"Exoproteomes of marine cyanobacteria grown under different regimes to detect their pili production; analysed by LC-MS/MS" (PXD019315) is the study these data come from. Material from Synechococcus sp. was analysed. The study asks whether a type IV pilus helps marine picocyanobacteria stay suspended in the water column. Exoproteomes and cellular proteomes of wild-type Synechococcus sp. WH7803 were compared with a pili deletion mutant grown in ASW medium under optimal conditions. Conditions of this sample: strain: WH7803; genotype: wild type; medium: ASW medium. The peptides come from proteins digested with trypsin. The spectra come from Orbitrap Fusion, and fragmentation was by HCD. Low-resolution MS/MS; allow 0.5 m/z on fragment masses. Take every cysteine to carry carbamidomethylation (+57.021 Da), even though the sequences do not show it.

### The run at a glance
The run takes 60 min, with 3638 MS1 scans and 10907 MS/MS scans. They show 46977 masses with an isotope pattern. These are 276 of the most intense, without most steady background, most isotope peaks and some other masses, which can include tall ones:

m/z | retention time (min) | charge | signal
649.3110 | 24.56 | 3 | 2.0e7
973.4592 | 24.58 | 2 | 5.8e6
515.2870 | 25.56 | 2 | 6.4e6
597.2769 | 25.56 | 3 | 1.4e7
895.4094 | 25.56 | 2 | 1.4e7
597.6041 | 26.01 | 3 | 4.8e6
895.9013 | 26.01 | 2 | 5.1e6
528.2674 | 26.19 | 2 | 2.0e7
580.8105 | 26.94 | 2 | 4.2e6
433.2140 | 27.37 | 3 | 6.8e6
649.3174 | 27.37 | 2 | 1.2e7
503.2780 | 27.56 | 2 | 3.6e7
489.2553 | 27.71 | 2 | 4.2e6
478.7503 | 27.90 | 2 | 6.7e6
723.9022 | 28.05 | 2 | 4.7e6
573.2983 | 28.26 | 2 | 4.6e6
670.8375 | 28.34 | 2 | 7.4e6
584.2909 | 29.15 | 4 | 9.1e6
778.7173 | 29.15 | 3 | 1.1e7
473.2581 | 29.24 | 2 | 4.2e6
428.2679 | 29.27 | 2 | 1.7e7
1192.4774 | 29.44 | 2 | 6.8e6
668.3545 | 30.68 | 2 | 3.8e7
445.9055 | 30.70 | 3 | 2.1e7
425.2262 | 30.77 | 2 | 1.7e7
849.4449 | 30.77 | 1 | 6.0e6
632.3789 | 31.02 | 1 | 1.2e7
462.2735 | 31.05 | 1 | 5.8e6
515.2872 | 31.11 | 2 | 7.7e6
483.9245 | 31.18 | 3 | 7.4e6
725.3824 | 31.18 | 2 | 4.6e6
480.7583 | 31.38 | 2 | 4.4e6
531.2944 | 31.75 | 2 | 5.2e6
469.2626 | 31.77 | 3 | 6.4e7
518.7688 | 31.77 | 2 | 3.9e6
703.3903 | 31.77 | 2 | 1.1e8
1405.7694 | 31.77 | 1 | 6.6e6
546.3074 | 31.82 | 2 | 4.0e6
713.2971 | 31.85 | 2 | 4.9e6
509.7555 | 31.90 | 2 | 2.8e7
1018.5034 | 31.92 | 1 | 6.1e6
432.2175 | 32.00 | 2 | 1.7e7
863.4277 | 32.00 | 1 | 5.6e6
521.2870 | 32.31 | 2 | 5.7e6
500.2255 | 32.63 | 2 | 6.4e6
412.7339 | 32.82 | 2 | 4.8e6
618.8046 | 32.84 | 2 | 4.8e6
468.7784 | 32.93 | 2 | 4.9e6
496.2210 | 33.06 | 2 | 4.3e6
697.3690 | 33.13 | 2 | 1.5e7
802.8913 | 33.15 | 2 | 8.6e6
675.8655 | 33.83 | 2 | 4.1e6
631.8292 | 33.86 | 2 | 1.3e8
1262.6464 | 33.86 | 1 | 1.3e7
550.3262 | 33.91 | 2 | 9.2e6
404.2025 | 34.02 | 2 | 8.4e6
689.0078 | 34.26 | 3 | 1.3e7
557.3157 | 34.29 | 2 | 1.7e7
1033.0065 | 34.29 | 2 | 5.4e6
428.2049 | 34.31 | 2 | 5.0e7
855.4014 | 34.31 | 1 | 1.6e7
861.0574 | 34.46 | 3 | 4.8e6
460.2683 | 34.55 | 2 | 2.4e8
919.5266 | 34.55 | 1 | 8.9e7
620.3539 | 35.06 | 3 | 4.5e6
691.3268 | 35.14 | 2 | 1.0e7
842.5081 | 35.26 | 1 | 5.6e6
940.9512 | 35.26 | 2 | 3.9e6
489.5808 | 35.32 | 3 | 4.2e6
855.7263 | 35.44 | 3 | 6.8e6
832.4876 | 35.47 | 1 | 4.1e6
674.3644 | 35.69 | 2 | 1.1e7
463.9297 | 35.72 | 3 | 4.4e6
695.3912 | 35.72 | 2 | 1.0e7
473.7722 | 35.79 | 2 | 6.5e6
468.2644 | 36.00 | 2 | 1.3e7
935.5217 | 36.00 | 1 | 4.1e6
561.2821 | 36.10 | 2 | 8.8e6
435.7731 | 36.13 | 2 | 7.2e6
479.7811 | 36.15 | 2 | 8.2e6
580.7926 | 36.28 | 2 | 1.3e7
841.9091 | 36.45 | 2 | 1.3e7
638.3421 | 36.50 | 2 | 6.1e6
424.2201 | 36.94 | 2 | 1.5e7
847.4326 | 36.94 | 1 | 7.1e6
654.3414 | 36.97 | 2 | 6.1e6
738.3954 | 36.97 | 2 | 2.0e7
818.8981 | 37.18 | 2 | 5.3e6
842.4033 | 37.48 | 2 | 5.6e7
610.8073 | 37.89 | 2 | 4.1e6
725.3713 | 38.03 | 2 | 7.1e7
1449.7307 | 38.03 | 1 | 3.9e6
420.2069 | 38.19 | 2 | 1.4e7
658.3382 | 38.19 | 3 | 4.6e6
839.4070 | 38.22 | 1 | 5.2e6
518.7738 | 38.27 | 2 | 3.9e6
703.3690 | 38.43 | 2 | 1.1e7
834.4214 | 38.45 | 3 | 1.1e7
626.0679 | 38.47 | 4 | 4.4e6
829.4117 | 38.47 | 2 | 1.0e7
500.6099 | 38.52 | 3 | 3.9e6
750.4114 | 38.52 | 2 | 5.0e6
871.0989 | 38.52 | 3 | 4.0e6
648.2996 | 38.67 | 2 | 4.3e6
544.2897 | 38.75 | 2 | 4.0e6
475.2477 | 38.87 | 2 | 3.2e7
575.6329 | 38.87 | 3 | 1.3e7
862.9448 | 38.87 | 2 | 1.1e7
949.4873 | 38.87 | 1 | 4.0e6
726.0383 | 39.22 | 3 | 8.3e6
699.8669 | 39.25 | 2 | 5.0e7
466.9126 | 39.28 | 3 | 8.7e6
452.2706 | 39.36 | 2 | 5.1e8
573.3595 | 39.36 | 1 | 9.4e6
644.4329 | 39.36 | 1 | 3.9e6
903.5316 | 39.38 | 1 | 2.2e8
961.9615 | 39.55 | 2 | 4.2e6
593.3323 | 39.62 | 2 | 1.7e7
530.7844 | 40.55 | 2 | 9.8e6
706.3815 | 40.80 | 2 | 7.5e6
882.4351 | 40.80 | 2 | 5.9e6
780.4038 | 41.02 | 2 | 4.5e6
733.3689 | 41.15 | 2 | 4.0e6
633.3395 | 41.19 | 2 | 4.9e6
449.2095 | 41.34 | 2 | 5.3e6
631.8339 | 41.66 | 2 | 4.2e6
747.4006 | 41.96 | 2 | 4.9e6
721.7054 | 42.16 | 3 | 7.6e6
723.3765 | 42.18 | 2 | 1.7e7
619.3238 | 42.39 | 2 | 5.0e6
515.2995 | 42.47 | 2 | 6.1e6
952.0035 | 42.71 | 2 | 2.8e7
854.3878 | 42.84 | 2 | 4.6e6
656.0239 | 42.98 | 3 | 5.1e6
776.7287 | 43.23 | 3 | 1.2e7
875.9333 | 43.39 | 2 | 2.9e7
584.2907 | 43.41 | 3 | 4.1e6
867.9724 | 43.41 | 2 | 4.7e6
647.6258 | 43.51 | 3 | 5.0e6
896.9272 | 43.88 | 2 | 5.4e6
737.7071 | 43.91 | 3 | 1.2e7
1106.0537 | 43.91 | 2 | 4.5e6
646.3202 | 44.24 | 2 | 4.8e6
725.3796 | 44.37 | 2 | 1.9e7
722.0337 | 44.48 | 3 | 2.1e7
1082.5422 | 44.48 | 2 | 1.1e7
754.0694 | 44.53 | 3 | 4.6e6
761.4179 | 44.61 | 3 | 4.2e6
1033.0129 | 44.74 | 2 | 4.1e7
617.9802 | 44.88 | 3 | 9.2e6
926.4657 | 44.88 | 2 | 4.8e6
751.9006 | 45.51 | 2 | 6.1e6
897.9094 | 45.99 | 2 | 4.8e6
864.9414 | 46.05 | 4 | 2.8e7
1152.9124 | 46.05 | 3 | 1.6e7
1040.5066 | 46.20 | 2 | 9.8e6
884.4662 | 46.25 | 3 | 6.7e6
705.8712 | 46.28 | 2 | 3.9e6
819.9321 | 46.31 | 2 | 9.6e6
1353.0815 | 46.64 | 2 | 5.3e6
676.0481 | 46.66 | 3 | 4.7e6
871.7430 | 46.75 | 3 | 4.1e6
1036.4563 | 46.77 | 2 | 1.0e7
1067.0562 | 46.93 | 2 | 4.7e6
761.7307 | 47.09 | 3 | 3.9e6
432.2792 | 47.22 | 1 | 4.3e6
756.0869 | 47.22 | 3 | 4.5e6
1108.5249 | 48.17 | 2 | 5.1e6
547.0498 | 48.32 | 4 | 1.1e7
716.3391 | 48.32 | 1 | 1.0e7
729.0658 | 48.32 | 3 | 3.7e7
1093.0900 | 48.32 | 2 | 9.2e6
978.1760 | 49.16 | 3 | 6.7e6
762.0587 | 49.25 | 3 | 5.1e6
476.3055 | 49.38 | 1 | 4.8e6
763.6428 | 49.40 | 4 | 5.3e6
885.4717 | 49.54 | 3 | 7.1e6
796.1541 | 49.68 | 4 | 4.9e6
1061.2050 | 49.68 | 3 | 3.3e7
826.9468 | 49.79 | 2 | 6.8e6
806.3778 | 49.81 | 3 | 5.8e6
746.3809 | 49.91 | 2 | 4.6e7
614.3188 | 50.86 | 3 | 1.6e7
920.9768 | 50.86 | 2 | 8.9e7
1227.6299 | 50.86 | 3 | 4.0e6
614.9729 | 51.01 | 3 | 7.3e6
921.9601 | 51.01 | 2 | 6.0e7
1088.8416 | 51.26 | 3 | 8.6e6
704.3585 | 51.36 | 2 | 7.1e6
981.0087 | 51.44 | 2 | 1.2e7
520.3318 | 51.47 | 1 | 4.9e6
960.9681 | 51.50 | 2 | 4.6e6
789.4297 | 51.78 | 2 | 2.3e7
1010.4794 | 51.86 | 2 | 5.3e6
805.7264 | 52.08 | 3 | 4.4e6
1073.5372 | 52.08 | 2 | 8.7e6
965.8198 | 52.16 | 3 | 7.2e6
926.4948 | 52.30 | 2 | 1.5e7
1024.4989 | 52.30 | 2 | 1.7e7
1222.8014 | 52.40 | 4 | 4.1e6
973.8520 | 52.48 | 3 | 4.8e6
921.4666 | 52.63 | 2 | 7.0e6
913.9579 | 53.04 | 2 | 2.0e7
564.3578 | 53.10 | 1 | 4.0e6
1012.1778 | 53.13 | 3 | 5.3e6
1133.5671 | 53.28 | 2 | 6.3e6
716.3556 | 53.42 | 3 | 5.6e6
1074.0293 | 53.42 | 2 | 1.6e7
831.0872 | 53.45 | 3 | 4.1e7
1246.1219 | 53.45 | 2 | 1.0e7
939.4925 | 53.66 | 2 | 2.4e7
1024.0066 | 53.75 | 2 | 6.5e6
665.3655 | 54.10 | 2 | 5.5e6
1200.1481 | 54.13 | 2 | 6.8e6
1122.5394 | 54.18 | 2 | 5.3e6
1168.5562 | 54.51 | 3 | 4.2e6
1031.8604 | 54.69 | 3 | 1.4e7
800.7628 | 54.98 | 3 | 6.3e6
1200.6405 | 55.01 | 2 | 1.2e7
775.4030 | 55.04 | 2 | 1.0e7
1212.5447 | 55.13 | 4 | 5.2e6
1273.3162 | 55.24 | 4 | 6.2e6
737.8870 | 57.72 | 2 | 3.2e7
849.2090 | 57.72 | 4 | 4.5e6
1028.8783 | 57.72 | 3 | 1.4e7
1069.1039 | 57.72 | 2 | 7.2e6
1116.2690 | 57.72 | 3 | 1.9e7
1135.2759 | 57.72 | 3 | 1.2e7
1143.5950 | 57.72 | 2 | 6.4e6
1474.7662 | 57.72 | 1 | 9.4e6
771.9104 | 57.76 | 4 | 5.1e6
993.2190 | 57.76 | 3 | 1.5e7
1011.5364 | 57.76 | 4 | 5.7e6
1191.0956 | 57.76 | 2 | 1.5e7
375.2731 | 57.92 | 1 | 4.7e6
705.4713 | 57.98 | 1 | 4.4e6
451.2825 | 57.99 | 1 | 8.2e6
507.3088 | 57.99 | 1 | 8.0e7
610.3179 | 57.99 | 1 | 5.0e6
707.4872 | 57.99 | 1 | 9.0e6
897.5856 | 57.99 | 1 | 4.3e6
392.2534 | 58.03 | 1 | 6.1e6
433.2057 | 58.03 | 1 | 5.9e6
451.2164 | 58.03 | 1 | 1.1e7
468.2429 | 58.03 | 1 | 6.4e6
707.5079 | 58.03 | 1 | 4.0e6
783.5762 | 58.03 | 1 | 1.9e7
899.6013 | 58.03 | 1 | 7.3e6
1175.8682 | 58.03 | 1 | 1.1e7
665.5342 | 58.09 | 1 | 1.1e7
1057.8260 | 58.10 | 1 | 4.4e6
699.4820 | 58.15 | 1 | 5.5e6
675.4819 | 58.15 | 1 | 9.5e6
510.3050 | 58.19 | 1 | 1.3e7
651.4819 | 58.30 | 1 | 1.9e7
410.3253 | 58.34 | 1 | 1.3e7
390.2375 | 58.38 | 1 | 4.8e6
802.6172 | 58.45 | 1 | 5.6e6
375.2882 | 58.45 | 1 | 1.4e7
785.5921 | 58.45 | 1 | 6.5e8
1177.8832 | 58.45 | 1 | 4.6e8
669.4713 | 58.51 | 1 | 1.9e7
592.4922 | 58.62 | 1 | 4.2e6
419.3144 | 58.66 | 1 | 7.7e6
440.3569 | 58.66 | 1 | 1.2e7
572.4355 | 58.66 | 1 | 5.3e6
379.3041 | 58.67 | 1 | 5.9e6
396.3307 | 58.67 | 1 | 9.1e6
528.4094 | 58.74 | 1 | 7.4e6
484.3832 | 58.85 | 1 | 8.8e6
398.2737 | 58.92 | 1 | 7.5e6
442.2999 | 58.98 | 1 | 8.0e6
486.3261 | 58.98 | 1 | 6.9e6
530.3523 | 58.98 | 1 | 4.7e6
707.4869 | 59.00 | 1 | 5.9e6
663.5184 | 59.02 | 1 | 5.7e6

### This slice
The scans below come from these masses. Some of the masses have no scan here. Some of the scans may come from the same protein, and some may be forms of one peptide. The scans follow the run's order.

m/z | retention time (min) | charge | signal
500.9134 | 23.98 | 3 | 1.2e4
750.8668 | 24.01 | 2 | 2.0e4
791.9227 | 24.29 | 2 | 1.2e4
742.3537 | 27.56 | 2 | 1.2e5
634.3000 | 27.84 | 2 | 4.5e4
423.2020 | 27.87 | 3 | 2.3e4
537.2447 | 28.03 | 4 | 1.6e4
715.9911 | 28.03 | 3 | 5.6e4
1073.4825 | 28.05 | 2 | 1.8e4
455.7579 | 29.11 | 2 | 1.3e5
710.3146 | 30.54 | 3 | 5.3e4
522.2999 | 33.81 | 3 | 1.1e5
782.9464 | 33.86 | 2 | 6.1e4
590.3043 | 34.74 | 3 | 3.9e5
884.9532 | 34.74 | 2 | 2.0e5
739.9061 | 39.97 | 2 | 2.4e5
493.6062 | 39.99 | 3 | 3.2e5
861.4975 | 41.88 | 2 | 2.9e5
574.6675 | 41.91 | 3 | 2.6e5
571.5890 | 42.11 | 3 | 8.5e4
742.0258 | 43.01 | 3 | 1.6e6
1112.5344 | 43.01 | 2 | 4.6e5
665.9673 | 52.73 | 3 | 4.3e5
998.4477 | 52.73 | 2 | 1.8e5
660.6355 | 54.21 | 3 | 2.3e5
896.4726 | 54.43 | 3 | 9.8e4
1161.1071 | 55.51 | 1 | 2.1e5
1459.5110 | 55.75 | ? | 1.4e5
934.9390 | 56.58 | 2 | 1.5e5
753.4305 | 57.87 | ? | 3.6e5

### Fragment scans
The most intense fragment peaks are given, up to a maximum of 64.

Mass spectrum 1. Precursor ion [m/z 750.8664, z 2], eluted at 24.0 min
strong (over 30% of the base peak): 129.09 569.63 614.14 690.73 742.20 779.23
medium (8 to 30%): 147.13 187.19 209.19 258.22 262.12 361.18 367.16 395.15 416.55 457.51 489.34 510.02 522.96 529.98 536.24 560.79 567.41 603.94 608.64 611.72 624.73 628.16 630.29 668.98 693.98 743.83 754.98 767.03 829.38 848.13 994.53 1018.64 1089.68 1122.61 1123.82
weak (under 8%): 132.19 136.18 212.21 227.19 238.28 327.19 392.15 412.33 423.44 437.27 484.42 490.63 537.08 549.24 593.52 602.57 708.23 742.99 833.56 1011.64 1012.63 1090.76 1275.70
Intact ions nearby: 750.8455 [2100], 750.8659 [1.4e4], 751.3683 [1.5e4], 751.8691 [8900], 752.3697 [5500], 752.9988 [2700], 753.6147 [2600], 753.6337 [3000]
Peak identities: 147.13 = y1 +K; 262.12 = y2 +D; 361.18 = y3 +V; 489.34 = y4 +K; 1018.64 = y9; 510.02 = y9^2; 1089.68 = y10 +A; 1275.70 = y12 +GE; 412.33 = b4; 129.09 = y1-H2O; 209.19 = b2-NH3; 395.15 = b4-NH3; 994.53 = b10-H2O; 1122.61 = b11-H2O; 742.20 = precursor-H2O^2; 1090.76 = y10 isotope
Suggested sequence: QPGEAGENQTKVDK
Certainty: near certain, 99%
Alternatives: none in contention

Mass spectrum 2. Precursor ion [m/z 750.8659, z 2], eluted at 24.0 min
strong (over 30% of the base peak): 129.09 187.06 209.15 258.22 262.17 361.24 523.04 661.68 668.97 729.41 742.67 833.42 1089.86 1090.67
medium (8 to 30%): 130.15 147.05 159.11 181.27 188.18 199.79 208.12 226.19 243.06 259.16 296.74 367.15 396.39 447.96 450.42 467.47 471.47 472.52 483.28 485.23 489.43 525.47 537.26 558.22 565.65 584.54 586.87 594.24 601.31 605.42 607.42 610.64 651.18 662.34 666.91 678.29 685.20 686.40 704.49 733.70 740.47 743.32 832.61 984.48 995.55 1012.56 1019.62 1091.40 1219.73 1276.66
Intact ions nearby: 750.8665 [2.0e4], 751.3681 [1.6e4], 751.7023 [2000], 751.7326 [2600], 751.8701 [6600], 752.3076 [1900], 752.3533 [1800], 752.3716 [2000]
The same precursor as scan 1 and at about the same time. Recurring here: that scan's y1, y2, y3, y4 and y10.
Peak identities: 147.05 = y1 +K; 262.17 = y2 +D; 361.24 = y3 +V; 489.43 = y4 +K; 832.61 = y7 +NQT; 1089.86 = y10 +AGE; 226.19 = b2 +QP; 483.28 = b5 +GEA; 1012.56 = b10; 129.09 = y1-H2O; 208.12 = b2-H2O; 209.15 = b2-NH3; 651.18 = b7-H2O; 995.55 = b10-NH3; 1090.67 = y10 isotope
Suggested sequence: QPGEAGENQTKVDK
Certainty: near certain, 99%
Alternatives: none in contention

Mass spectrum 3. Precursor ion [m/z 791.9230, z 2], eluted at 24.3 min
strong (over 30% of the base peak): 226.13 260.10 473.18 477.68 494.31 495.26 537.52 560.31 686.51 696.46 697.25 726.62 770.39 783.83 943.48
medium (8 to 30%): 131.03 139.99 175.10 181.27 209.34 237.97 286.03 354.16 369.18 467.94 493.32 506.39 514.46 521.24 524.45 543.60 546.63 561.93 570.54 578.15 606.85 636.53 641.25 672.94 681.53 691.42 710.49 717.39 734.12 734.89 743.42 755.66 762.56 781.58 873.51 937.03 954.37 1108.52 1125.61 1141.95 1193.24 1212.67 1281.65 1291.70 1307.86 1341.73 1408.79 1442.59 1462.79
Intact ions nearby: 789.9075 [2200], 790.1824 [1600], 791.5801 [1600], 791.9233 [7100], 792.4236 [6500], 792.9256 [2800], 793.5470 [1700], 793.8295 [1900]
Peak identities: nothing assigned
Suggested sequence: no reliable match

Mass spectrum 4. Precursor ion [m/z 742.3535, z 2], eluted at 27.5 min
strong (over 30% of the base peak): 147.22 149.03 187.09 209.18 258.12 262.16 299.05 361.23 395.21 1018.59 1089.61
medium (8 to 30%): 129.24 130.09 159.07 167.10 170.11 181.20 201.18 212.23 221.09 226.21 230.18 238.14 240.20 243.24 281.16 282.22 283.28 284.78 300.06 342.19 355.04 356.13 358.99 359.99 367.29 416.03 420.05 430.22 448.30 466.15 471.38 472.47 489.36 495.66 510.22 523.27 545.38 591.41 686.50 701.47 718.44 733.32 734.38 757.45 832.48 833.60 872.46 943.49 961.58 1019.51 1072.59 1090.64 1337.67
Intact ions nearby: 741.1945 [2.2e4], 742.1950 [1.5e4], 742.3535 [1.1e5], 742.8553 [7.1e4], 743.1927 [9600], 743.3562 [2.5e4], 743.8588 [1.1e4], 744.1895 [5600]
Relative to scan 2, the neutral mass is about 17.02 Da lighter. The peaks in common include scan 2's y1, y2, y3, y4, y7 and y10. Shifted by that mass: that scan's b2 to 209.18, b5 to 466.15.
Peak identities: 147.22 = y1 +K; 262.16 = y2 +D; 361.23 = y3 +V; 489.36 = y4 +K; 718.44 = y6 +QT; 832.48 = y7 +N; 961.58 = y8 +E; 1018.59 = y9 +G; 1089.61 = y10 +A; 545.38 = y10^2; 209.18 = b2 +(pyro)-QP; 395.21 = b4 +GE; 466.15 = b5 +A; 523.27 = b6 +G; 1337.67 = b13; 129.24 = y1-H2O; 471.38 = y4-H2O; 701.47 = y6-NH3; 943.49 = y8-H2O; 1072.59 = y10-NH3; 448.30 = b5-H2O; 181.20 = a2; 238.14 = a3; 367.29 = a4; 733.32 = precursor-H2O^2; 833.60 = y7 isotope; 1019.51 = y9 isotope; 1090.64 = y10 isotope
Suggested sequence: (pyro)-QPGEAGENQTKVDK
Certainty: near certain, 99%
Alternatives: none in contention

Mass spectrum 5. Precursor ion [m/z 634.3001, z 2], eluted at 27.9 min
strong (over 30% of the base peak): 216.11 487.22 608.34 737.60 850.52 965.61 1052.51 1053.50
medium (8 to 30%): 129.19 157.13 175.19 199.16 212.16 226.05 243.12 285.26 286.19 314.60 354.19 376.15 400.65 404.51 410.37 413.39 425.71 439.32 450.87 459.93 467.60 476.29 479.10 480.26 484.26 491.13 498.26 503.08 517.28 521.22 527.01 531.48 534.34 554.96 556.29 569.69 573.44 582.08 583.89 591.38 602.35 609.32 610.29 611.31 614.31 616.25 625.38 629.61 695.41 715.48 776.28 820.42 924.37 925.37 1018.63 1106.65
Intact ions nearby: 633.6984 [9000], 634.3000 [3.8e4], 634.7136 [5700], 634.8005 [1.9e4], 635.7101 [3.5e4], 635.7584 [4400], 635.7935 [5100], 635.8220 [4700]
Peak identities: 521.22 = y4; 608.34 = y5 +S; 737.60 = y6 +E; 850.52 = y7 +L; 965.61 = y8 +D; 1052.51 = y9 +S; 527.01 = y9^2; 216.11 = b2 +SQ; 531.48 = b5 +SDL; 129.19 = y1-H2O; 199.16 = b2-NH3; 285.26 = b3-H2O or y2-H2O; 286.19 = b3-NH3 or y2-NH3; 625.38 = precursor-H2O^2; 609.32 = y5 isotope; 1053.50 = y9 isotope
Suggested sequence: SQSDLESSMRK
Certainty: very likely, 95%
Alternatives: none in contention

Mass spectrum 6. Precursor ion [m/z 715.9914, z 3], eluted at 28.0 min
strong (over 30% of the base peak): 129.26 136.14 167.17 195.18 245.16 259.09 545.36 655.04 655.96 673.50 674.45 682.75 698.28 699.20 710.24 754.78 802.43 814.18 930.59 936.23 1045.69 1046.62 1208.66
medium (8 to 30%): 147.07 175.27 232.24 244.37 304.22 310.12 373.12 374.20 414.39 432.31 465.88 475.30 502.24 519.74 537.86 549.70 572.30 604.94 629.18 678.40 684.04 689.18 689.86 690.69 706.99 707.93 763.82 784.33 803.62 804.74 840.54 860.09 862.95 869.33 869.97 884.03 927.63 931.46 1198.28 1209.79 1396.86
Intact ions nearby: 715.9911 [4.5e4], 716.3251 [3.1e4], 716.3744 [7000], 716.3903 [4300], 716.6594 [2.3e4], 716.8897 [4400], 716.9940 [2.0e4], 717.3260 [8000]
Peak identities: 175.27 = y1 +R; 304.22 = y2 +E; 432.31 = y3 +Q; 545.36 = y4 +L; 673.50 = y5 +K; 802.43 = y6 +E; 930.59 = y7 +K; 465.88 = y7^2; 1045.69 = y8 +D; 1208.66 = y9 +Y; 604.94 = y9^2; 1396.86 = y11 +ST; 699.20 = y11^2; 763.82 = y12^2 +E; 814.18 = y13^2 +T; 936.23 = y15^2 +DE; 689.86 = y11-H2O^2; 259.09 = b2-NH3; 373.12 = b3-H2O; 502.24 = b4-H2O; 710.24 = precursor-H2O^3; 136.14 = immonium Y; 674.45 = y5 isotope; 803.62 = y6 isotope; 931.46 = y7 isotope; 1046.62 = y8 isotope; 1209.79 = y9 isotope
Suggested sequence: QM(ox)DETESTYDKEKLQER
Certainty: near certain, 99%
Alternatives: none in contention

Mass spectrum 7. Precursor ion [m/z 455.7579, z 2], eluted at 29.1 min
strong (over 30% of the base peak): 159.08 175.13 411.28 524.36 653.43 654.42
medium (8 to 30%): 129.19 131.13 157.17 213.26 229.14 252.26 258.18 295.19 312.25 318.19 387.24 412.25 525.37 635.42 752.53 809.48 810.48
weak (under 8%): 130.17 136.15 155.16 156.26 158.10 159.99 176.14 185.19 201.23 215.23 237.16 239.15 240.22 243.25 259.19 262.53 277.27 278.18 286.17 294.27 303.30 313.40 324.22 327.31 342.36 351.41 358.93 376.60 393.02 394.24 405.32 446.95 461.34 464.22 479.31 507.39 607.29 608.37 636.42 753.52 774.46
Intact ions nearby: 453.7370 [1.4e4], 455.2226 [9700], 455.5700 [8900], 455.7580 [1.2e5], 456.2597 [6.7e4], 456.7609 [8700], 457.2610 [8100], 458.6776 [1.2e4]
Peak identities: 175.13 = y1 +R; 312.25 = y2 +H; 411.28 = y3 +V; 524.36 = y4 +I; 653.43 = y5 +E; 752.53 = y6 +V; 809.48 = y7 +G; 159.08 = b2 +TG; 258.18 = b3 +V; 387.24 = b4 +E; 157.17 = y1-H2O; 294.27 = y2-H2O; 295.19 = y2-NH3; 394.24 = y3-NH3; 507.39 = y4-NH3; 635.42 = y5-H2O; 318.19 = y5-H2O^2; 240.22 = b3-H2O; 131.13 = a2; 412.25 = y3 isotope; 525.37 = y4 isotope; 654.42 = y5 isotope; 753.52 = y6 isotope; 810.48 = y7 isotope
Suggested sequence: TGVEIVHR
Certainty: near certain, 99%
Alternatives: none in contention

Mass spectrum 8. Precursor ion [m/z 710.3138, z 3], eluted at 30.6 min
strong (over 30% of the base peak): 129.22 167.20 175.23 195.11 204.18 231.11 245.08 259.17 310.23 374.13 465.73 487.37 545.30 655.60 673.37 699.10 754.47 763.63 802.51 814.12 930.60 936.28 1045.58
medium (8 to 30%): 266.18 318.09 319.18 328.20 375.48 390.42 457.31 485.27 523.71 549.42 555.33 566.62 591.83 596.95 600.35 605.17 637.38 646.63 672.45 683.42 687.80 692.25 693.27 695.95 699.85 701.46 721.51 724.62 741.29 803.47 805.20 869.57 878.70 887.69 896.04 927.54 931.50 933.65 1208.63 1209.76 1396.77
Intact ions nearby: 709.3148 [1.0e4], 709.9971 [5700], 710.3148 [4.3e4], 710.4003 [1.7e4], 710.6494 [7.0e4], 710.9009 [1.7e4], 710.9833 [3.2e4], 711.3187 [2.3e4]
Against scan 6, this peptide measures about 17.03 Da lighter. Recurring here: that scan's y8, y9, y9^2, y11, y11^2, y12^2, y13^2 and y15^2.
Peak identities: 175.23 = y1 +R; 545.30 = y4 +LQE; 673.37 = y5 +K; 802.51 = y6 +E; 930.60 = y7 +K; 1045.58 = y8 +D; 523.71 = y8^2; 1208.63 = y9 +Y; 605.17 = y9^2; 655.60 = y10^2 +T; 1396.77 = y11 +S; 699.10 = y11^2; 763.63 = y12^2 +E; 814.12 = y13^2 +T; 878.70 = y14^2 +E; 936.28 = y15^2 +D; 259.17 = b2 +(pyro)-QM(ox); 374.13 = b3 +D; 600.35 = b10^2; 566.62 = b14^3; 869.57 = y14-H2O^2; 485.27 = b4-H2O; 231.11 = a2; 803.47 = y6 isotope; 931.50 = y7 isotope; 1209.76 = y9 isotope
Suggested sequence: (pyro)-QM(ox)DETESTYDKEKLQER
Certainty: near certain, 99%
Alternatives: none in contention

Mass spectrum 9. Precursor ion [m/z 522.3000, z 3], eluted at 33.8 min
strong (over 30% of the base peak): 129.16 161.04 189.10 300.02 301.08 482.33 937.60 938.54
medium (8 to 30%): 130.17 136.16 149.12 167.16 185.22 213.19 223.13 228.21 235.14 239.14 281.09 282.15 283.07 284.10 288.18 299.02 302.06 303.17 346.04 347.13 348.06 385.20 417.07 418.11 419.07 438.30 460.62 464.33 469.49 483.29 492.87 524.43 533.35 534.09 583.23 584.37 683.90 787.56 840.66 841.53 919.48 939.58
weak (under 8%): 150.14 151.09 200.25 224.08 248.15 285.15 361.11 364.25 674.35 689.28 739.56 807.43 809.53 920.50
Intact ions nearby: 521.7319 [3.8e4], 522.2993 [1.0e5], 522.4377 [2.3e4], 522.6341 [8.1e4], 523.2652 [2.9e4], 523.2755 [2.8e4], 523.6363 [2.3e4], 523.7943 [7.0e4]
Peak identities: 248.15 = y2 +TK; 385.20 = y3 +H; 482.33 = y4 +P; 840.66 = y8; 281.09 = y8^3; 937.60 = y9 +P; 469.49 = y9^2; 689.28 = y13^2; 189.10 = b2 +GM; 288.18 = b3 +V; 129.16 = y1-H2O; 464.33 = y4-H2O; 161.04 = a2; 533.35 = y10^2 or b11-H2O^2; 583.23 = y5 or y11^2; 483.29 = y4 isotope; 938.54 = y9 isotope
Suggested sequence: GMVLVKPGSITPHTK
Certainty: near certain, 99%
Alternatives: none in contention

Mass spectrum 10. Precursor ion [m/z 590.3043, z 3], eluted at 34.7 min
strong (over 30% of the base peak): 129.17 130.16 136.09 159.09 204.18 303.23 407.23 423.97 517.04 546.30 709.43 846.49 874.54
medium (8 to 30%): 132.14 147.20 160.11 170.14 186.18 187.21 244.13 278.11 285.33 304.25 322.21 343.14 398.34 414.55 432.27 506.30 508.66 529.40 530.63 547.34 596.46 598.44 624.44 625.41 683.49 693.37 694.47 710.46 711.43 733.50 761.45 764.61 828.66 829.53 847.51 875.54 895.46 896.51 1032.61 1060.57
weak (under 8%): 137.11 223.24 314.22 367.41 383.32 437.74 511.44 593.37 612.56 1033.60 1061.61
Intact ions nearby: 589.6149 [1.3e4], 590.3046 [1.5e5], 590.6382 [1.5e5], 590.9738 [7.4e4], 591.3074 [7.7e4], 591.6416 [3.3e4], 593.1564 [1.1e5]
Peak identities: 147.20 = y1 +K; 204.18 = y2 +G; 303.23 = y3 +V; 432.27 = y4 +E; 546.30 = y5 +N; 709.43 = y6 +Y; 895.46 = y7 +W; 764.61 = y12^2; 828.66 = y13^2 +K; 398.34 = b3 +IKR; 624.44 = b5 +PE; 874.54 = b7 +SY; 437.74 = b7^2; 1060.57 = b8 +W; 612.56 = b9^2 +Y; 129.17 = y1-H2O; 186.18 = y2-H2O; 693.37 = b6-H2O; 596.46 = a5; 683.49 = a6; 136.09 = immonium Y; 159.09 = immonium W; 547.34 = y5 isotope; 694.47 = b6-H2O isotope; 710.46 = y6 isotope; 875.54 = b7 isotope; 896.51 = y7 isotope; 1061.61 = b8 isotope
Suggested sequence: IKRPESYWYNEVGK
Certainty: near certain, 99%
Alternatives: none in contention

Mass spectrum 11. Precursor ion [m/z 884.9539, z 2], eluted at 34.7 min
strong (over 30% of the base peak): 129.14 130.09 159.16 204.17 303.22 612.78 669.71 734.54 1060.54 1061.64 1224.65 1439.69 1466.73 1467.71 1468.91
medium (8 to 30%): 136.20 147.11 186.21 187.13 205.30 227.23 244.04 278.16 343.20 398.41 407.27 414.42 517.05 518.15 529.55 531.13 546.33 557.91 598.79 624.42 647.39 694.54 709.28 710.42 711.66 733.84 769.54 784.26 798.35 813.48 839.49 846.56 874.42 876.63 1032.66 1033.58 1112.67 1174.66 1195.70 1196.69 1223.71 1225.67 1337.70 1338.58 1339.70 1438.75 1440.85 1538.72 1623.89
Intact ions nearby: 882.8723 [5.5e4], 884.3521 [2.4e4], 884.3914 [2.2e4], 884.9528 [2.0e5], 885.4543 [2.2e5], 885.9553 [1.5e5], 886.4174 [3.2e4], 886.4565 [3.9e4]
The same neutral mass as scan 10, in a different charge state and at about the same time. Shared peaks include that scan's b7, b8, b9^2, y1, y2, y3, y5 and y6.
Peak identities: 147.11 = y1 +K; 204.17 = y2 +G; 303.22 = y3 +V; 546.33 = y5 +NE; 709.28 = y6 +Y; 398.41 = b3 +IKR; 624.42 = b5 +PE; 874.42 = b7 +SY; 1060.54 = b8 +W; 1223.71 = b9 +Y; 612.78 = b9^2; 1337.70 = b10 +N; 1466.73 = b11 +E; 733.84 = b11^2; 129.14 = y1-H2O; 186.21 = y2-H2O; 694.54 = b6-NH3; 1438.75 = a11; 136.20 = immonium Y; 159.16 = immonium W; 1338.58 = b10 isotope
Suggested sequence: IKRPESYWYNEVGK
Certainty: near certain, 99%
Alternatives: none in contention

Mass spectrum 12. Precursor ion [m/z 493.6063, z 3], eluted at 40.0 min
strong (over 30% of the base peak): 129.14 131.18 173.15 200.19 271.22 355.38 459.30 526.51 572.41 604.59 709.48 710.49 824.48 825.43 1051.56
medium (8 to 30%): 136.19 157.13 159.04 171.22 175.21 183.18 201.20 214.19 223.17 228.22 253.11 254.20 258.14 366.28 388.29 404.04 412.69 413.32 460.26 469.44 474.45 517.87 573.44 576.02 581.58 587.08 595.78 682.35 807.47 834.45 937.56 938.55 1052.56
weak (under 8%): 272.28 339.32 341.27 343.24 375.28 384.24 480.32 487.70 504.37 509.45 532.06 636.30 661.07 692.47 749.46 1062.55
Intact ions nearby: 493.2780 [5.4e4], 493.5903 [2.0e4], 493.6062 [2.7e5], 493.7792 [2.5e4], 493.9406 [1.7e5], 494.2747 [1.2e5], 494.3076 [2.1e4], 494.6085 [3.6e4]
Peak identities: 175.21 = y1 +R; 388.29 = y3 +NV; 459.30 = y4 +A; 572.41 = y5 +I; 709.48 = y6 +H; 355.38 = y6^2; 824.48 = y7 +D; 412.69 = y7^2; 937.56 = y8 +I; 469.44 = y8^2; 1051.56 = y9 +N; 526.51 = y9^2; 576.02 = y10^2 +V; 384.24 = y10^3; 604.59 = y11^2 +G; 661.07 = y12^2 +L; 159.04 = b2 +AS; 157.13 = y1-H2O; 692.47 = y6-NH3; 807.47 = y7-NH3; 131.18 = a2; 487.70 = precursor-H2O^3; 460.26 = y4 isotope; 573.44 = y5 isotope; 710.49 = y6 isotope; 825.43 = y7 isotope; 938.55 = y8 isotope; 1052.56 = y9 isotope
Suggested sequence: ASLGVNIDHIANVR
Certainty: near certain, 99%
Alternatives: none in contention

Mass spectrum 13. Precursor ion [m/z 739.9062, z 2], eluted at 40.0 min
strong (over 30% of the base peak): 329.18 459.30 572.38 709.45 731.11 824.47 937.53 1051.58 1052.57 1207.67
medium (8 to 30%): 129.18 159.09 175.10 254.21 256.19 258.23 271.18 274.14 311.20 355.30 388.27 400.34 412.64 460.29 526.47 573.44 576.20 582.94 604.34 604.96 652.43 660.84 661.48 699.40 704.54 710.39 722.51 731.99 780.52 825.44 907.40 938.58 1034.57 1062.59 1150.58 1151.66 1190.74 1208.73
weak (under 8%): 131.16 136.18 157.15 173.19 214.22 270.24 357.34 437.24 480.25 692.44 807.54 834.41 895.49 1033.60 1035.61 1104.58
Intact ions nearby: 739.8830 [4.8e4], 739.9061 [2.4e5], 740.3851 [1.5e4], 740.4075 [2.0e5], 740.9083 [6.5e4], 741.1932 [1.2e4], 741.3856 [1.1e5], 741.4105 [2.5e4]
The same neutral mass as scan 12, at another charge and at about the same time. Recurring here: that scan's y5, y6, y7, y8, y9, y9^2, y11^2 and y12^2.
Peak identities: 175.10 = y1 +R; 274.14 = y2 +V; 388.27 = y3 +N; 459.30 = y4 +A; 572.38 = y5 +I; 709.45 = y6 +H; 824.47 = y7 +D; 937.53 = y8 +I; 1051.58 = y9 +N; 526.47 = y9^2; 1150.58 = y10 +V; 1207.67 = y11 +G; 604.34 = y11^2; 660.84 = y12^2 +L; 704.54 = y13^2 +S; 159.09 = b2 +AS; 329.18 = b4 +LG; 907.40 = b9; 157.15 = y1-H2O; 256.19 = y2-H2O; 692.44 = y6-NH3; 807.54 = y7-NH3; 1033.60 = y9-H2O; 1034.57 = y9-NH3; 254.21 = b3-H2O; 311.20 = b4-H2O; 131.16 = a2; 400.34 = a5; 731.11 = precursor-H2O^2; 460.29 = y4 isotope; 573.44 = y5 isotope; 710.39 = y6 isotope; 825.44 = y7 isotope; 938.58 = y8 isotope; 1035.61 = y9-NH3 isotope; 1052.57 = y9 isotope; 1151.66 = y10 isotope; 1208.73 = y11 isotope
Suggested sequence: ASLGVNIDHIANVR
Certainty: near certain, 99%
Alternatives: none in contention

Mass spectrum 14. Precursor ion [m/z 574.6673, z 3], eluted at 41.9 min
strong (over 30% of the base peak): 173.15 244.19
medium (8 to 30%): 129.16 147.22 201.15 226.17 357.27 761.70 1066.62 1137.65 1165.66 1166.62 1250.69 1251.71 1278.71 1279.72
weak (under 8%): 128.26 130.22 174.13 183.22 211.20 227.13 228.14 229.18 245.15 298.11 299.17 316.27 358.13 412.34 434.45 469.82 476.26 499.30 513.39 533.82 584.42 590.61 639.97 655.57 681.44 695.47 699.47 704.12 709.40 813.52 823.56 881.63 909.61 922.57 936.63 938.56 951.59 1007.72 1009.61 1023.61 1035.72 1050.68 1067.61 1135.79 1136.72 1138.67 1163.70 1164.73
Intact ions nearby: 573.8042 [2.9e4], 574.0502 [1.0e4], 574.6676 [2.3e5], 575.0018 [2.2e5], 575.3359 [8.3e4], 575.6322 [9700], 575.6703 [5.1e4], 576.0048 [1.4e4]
Peak identities: 147.22 = y1 +K; 244.19 = y2 +P; 357.27 = y3 +L; 513.39 = y5 +GV; 584.42 = y6 +A; 655.57 = y7 +A; 813.52 = y9 +SA; 1023.61 = y11 +PI; 590.61 = y12^2 +R; 1278.71 = y13 +V; 639.97 = y13^2; 704.12 = y14^2 +Q; 761.70 = y15^2 +D; 201.15 = b2 +SL; 316.27 = b3 +D; 699.47 = b6 +QVR; 129.16 = y1-H2O; 226.17 = y2-H2O; 709.40 = y8-NH3; 183.22 = b2-H2O; 681.44 = b6-H2O; 173.15 = a2; 358.13 = y3 isotope; 1279.72 = y13 isotope
Suggested sequence: SLDQVRPISAAAGVLPK
Certainty: near certain, 99%
Alternatives: none in contention

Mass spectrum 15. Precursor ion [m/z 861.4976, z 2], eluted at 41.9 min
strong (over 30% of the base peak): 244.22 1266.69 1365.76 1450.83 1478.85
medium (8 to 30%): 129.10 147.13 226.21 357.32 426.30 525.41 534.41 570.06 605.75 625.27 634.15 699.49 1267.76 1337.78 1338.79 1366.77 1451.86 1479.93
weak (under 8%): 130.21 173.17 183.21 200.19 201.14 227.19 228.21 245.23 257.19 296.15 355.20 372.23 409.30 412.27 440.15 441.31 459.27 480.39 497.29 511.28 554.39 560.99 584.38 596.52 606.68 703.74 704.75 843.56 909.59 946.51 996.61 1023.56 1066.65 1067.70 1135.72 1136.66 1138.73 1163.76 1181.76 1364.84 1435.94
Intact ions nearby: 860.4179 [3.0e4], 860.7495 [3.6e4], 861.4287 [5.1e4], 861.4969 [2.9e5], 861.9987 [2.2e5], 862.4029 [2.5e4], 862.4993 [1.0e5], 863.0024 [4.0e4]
Same neutral mass as scan 14, at another charge and at about the same time. The peaks in common include scan 14's b2, b6, y1, y2, y3, y6 and y11.
Peak identities: 147.13 = y1 +K; 244.22 = y2 +P; 357.32 = y3 +L; 584.38 = y6 +AGV; 1023.56 = y11; 201.14 = b2 +SL; 699.49 = b6; 996.61 = b9 +PIS; 1067.70 = b10 +A; 534.41 = b10^2; 1138.73 = b11 +A; 570.06 = b11^2; 1266.69 = b13 +AG; 634.15 = b13^2; 1365.76 = b14 +V; 1478.85 = b15 +L; 129.10 = y1-H2O; 226.21 = y2-H2O; 183.21 = b2-H2O; 426.30 = b4-H2O; 173.17 = a2; 1181.76 = a12; 1337.78 = a14; 1450.83 = a15; 525.41 = b5-H2O or b10-H2O^2; 1267.76 = b13 isotope; 1366.77 = b14 isotope; 1479.93 = b15 isotope
Suggested sequence: SLDQVRPISAAAGVLPK
Certainty: near certain, 99%
Alternatives: none in contention

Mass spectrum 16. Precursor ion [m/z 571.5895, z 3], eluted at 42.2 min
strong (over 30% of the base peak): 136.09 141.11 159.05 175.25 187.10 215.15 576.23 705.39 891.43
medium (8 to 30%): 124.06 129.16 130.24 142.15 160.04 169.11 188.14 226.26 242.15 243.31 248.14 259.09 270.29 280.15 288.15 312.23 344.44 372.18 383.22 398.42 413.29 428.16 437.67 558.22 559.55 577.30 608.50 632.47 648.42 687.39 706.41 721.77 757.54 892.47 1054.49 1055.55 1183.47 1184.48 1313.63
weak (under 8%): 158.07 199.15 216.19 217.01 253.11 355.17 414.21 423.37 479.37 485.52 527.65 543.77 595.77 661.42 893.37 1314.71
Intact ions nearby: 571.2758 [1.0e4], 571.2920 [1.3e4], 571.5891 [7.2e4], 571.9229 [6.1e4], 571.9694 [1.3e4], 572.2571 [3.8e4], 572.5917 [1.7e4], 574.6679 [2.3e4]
Peak identities: 175.25 = y1 +R; 312.23 = y2 +H; 413.29 = y3 +T; 576.23 = y4 +Y; 705.39 = y5 +E; 891.43 = y6 +W; 1054.49 = y7 +Y; 527.65 = y7^2; 1183.47 = y8 +E; 187.10 = b2 +GE; 288.15 = b3 +T; 158.07 = y1-NH3; 558.22 = y4-H2O; 687.39 = y5-H2O; 169.11 = b2-H2O; 383.22 = b4-H2O; 136.09 = immonium Y; 414.21 = y3 isotope; 577.30 = y4 isotope; 706.41 = y5 isotope; 892.47 = y6 isotope; 1055.55 = y7 isotope; 1184.48 = y8 isotope
Suggested sequence: GETLEEYWEYTHR
Certainty: near certain, 99%
Alternatives: none in contention

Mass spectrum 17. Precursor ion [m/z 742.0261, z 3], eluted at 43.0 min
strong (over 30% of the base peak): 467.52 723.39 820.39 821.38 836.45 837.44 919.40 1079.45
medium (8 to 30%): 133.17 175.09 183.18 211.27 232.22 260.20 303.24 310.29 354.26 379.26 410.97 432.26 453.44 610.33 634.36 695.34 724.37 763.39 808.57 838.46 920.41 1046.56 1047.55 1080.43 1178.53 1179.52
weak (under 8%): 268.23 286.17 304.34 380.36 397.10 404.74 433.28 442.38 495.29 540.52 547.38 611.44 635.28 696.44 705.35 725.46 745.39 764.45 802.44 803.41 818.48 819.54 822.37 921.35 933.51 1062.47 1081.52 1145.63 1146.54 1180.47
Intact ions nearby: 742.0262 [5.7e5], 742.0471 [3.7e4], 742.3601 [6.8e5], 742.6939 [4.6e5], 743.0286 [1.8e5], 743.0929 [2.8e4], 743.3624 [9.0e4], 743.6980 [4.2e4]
Peak identities: 175.09 = y1 +R; 303.24 = y2 +Q; 432.26 = y3 +E; 547.38 = y4 +D; 634.36 = y5 +S; 763.39 = y6 +E; 820.39 = y7 +G; 410.97 = y7^2; 919.40 = y8 +V; 1079.45 = y9 +C; 1178.53 = y10 +V; 495.29 = b5; 610.33 = b6 +D; 723.39 = b7 +L; 836.45 = b8 +I; 933.51 = b9 +P; 467.52 = b9^2; 1046.56 = b10 +I; 1145.63 = b11 +V; 286.17 = y2-NH3; 745.39 = y6-H2O; 802.44 = y7-H2O; 803.41 = y7-NH3; 1062.47 = y9-NH3; 705.35 = b7-H2O; 818.48 = b8-H2O; 433.28 = y3 isotope; 611.44 = b6 isotope; 635.28 = y5 isotope; 724.37 = b7 isotope; 764.45 = y6 isotope; 819.54 = b8-H2O isotope; 821.38 = y7 isotope; 837.44 = b8 isotope; 920.41 = y8 isotope; 1047.55 = b10 isotope; 1080.43 = y9 isotope; 1146.54 = b11 isotope; 1179.52 = y10 isotope
Suggested sequence: SAQAHDLIPIVCVGESDEQR
Certainty: near certain, 99%
Alternatives: none in contention

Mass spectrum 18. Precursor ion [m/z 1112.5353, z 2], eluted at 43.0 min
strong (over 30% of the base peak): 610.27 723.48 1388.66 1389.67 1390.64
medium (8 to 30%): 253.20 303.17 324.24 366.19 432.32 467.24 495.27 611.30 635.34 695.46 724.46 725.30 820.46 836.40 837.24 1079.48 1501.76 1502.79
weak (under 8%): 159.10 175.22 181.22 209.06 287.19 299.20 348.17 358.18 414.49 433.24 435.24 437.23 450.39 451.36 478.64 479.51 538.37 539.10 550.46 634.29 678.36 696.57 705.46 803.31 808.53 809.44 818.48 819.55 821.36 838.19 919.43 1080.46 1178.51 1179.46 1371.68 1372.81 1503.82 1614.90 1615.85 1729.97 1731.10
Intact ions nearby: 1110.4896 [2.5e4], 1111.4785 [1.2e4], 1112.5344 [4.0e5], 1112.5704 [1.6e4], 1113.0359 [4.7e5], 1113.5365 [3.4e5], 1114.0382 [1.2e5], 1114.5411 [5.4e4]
Same neutral mass as scan 17, at another charge and at about the same time. Shared peaks include that scan's y1, y2, y3, y5, y7, y8, y9 and y10.
Peak identities: 175.22 = y1 +R; 303.17 = y2 +Q; 432.32 = y3 +E; 634.29 = y5 +SD; 820.46 = y7 +GE; 919.43 = y8 +V; 1079.48 = y9 +C; 1178.51 = y10 +V; 1388.66 = y12 +PI; 1501.76 = y13 +I; 1614.90 = y14 +L; 1729.97 = y15 +D; 159.10 = b2 +SA; 287.19 = b3 +Q; 358.18 = b4 +A; 495.27 = b5 +H; 610.27 = b6 +D; 723.48 = b7 +L; 836.40 = b8 +I; 803.31 = y7-NH3; 1371.68 = y12-NH3; 705.46 = b7-H2O; 818.48 = b8-H2O; 819.55 = b8-NH3; 467.24 = a5; 808.53 = a8; 433.24 = y3 isotope; 611.30 = b6 isotope; 724.46 = b7 isotope; 821.36 = y7 isotope; 837.24 = b8 isotope; 1372.81 = y12-NH3 isotope; 1615.85 = y14 isotope; 1731.10 = y15 isotope
Suggested sequence: SAQAHDLIPIVCVGESDEQR
Certainty: near certain, 99%
Alternatives: none in contention

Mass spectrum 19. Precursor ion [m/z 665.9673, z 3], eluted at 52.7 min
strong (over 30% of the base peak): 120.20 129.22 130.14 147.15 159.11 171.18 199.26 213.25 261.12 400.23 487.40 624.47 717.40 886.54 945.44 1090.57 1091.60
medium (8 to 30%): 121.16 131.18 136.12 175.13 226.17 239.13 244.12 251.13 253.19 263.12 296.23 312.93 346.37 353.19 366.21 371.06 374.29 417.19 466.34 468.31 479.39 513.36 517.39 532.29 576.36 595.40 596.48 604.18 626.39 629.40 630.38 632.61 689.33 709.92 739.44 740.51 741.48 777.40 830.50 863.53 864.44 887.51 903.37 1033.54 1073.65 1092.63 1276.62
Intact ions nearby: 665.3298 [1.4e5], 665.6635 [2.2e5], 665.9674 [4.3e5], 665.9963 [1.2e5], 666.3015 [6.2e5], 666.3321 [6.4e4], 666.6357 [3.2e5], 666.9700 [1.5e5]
Peak identities: 147.15 = y1 +K; 261.12 = y2 +N; 374.29 = y3 +L; 487.40 = y4 +L; 624.47 = y5 +H; 312.93 = y5^2; 739.44 = y6 +D; 886.54 = y7 +F; 1033.54 = y8 +F; 517.39 = y8^2; 1090.57 = y9 +G; 1276.62 = y10 +W; 632.61 = y16^3; 199.26 = b2 +TP; 371.06 = b4 +DG; 629.40 = b11^2; 129.22 = y1-H2O; 130.14 = y1-NH3; 296.23 = b3-H2O; 353.19 = b4-H2O; 945.44 = b9-H2O; 171.18 = a2; 244.12 = y2-NH3 or y4^2; 120.20 = immonium F; 159.11 = immonium W; 887.51 = y7 isotope; 1091.60 = y9 isotope
Suggested sequence: TPDGM(ox)DSWGFFDHLLNK
Certainty: near certain, 98%
Alternatives: none in contention

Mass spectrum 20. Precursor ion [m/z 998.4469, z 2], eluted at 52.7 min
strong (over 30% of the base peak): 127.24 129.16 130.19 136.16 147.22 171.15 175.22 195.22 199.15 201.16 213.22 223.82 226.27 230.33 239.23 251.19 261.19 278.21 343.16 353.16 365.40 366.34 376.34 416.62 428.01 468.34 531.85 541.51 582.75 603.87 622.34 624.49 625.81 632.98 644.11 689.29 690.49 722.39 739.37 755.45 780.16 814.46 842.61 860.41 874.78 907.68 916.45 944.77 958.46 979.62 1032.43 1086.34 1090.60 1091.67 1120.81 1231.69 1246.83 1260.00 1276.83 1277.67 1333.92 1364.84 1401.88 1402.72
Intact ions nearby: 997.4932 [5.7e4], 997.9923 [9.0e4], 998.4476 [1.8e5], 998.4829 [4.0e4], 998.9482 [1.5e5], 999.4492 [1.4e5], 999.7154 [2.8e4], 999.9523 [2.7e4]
Same neutral mass as scan 19, in a different charge state and at about the same time. The peaks in common include scan 19's b2, y1, y2, y5, y6, y9 and y10.
Peak identities: 147.22 = y1 +K; 261.19 = y2 +N; 624.49 = y5 +HLL; 739.37 = y6 +D; 1090.60 = y9 +GFF; 1276.83 = y10 +W; 199.15 = b2 +TP; 129.16 = y1-H2O; 353.16 = b4-H2O; 171.15 = a2; 1277.67 = y10 isotope
Suggested sequence: TPDGM(ox)DSWGFFDHLLNK
Certainty: near certain, 99%
Alternatives: none in contention

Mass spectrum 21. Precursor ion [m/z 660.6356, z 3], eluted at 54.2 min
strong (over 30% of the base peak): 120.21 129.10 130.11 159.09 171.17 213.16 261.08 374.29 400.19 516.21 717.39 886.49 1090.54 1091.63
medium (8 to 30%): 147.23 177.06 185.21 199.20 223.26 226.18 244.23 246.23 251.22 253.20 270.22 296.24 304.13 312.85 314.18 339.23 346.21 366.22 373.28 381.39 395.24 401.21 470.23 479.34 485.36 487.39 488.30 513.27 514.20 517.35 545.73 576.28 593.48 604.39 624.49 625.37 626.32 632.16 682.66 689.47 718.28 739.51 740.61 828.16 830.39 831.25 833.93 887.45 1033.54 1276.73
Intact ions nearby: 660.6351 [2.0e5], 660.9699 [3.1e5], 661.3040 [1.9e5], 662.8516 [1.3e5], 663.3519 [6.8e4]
Compared with scan 20, this peptide measures about 15.99 Da lighter. Recurring here: that scan's b2, y1, y2, y5, y6, y9 and y10.
Peak identities: 147.23 = y1 +K; 261.08 = y2 +N; 374.29 = y3 +L; 487.39 = y4 +L; 624.49 = y5 +H; 312.85 = y5^2; 739.51 = y6 +D; 886.49 = y7 +F; 1033.54 = y8 +F; 1090.54 = y9 +G; 545.73 = y9^2; 1276.73 = y10 +W; 682.66 = y11^2 +S; 833.93 = y14^2 +GMD; 199.20 = b2 +TP; 314.18 = b3 +D; 129.10 = y1-H2O; 130.11 = y1-NH3; 470.23 = y4-NH3; 296.24 = b3-H2O; 171.17 = a2; 244.23 = y4^2 or y2-NH3; 120.21 = immonium F; 159.09 = immonium W; 740.61 = y6 isotope; 887.45 = y7 isotope; 1091.63 = y9 isotope
Suggested sequence: TPDGMDSWGFFDHLLNK
Certainty: near certain, 99%
Alternatives: none in contention

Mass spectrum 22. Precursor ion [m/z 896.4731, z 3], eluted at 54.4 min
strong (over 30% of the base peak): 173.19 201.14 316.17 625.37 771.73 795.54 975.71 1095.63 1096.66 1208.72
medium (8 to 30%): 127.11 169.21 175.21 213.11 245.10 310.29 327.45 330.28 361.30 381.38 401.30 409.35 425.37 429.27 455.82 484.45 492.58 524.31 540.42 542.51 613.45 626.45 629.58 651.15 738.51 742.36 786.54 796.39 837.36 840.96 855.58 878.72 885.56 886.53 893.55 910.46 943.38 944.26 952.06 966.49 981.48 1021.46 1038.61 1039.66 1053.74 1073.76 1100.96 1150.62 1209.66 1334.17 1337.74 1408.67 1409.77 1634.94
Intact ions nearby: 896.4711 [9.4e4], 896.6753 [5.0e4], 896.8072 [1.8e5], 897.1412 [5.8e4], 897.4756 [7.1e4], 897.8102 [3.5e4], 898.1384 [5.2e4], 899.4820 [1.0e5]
Peak identities: 175.21 = y1 +R; 425.37 = y3 +HL; 213.11 = y3^2; 625.37 = y5 +TV; 738.51 = y6 +I; 795.54 = y7 +G; 910.46 = y8 +D; 455.82 = y8^2; 981.48 = y9 +A; 1038.61 = y10 +G; 1095.63 = y11 +G; 1208.72 = y12 +L; 1337.74 = y13 +E; 1408.67 = y14 +A; 1634.94 = y16 +LL; 201.14 = b2 +TV; 330.28 = b3 +E; 893.55 = y8-NH3; 173.19 = a2; 524.31 = y4 or b5-H2O; 966.49 = b20-H2O^2 or y19-H2O^2; 975.71 = y19^2 or b20^2; 1073.76 = y21^2 or b22-H2O^2; 626.45 = y5 isotope; 796.39 = y7 isotope; 1039.66 = y10 isotope; 1096.66 = y11 isotope; 1209.66 = y12 isotope; 1409.77 = y14 isotope
Suggested sequence: TVEPDPVPM(ox)ALLAELGGADGITVHLR
Certainty: near certain, 99%
Alternatives: none in contention

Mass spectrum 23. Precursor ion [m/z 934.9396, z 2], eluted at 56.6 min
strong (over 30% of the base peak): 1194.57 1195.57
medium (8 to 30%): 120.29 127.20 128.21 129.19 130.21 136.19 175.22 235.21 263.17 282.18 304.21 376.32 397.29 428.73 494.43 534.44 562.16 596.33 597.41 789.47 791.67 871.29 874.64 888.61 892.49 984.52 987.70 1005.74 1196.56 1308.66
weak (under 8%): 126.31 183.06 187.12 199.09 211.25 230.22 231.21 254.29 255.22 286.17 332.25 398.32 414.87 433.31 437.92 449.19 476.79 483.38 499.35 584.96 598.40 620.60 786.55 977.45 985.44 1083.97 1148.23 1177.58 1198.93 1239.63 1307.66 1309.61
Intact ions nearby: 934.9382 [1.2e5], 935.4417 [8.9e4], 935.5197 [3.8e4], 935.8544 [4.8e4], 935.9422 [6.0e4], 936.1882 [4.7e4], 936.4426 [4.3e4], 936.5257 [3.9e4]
Peak identities: 175.22 = y1 +R; 304.21 = y2 +E; 433.31 = y3 +E; 596.33 = y4 +Y; 871.29 = y6 +CD; 984.52 = y7 +I; 1194.57 = y9 +PL; 1307.66 = y10 +L; 187.12 = b2 +EG; 562.16 = b5 +IDF; 286.17 = y2-H2O; 1177.58 = y9-NH3; 282.18 = b3-H2O; 397.29 = b4-H2O; 120.29 = immonium F; 136.19 = immonium Y; 398.32 = b4-H2O isotope; 985.44 = y7 isotope
Suggested sequence: EGIDFLPLICDYEER
Certainty: near certain, 99%
Alternatives: none in contention

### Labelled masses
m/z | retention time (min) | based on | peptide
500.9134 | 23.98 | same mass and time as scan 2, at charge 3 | QPGEAGENQTKVDK
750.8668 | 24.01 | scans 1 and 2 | QPGEAGENQTKVDK
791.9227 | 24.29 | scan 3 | unknown
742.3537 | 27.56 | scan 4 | (pyro)-QPGEAGENQTKVDK
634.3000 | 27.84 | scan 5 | SQSDLESSMRK
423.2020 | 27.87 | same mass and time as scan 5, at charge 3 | SQSDLESSMRK
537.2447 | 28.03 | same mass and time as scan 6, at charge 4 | QM(ox)DETESTYDKEKLQER
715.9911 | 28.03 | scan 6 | QM(ox)DETESTYDKEKLQER
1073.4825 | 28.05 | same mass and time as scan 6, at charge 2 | QM(ox)DETESTYDKEKLQER
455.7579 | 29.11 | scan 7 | TGVEIVHR
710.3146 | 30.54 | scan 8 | (pyro)-QM(ox)DETESTYDKEKLQER
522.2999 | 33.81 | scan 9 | GMVLVKPGSITPHTK
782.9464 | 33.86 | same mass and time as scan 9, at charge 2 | GMVLVKPGSITPHTK
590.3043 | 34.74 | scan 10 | IKRPESYWYNEVGK
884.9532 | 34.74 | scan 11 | IKRPESYWYNEVGK
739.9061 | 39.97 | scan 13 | ASLGVNIDHIANVR
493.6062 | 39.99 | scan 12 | ASLGVNIDHIANVR
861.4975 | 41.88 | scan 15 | SLDQVRPISAAAGVLPK
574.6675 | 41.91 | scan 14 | SLDQVRPISAAAGVLPK
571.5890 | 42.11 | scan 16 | GETLEEYWEYTHR
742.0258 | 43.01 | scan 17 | SAQAHDLIPIVCVGESDEQR
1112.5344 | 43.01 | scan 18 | SAQAHDLIPIVCVGESDEQR
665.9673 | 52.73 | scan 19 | TPDGM(ox)DSWGFFDHLLNK
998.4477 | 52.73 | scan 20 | TPDGM(ox)DSWGFFDHLLNK
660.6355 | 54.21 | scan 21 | TPDGMDSWGFFDHLLNK
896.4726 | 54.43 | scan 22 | TVEPDPVPM(ox)ALLAELGGADGITVHLR
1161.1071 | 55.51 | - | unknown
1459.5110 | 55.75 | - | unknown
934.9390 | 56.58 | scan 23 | EGIDFLPLICDYEER
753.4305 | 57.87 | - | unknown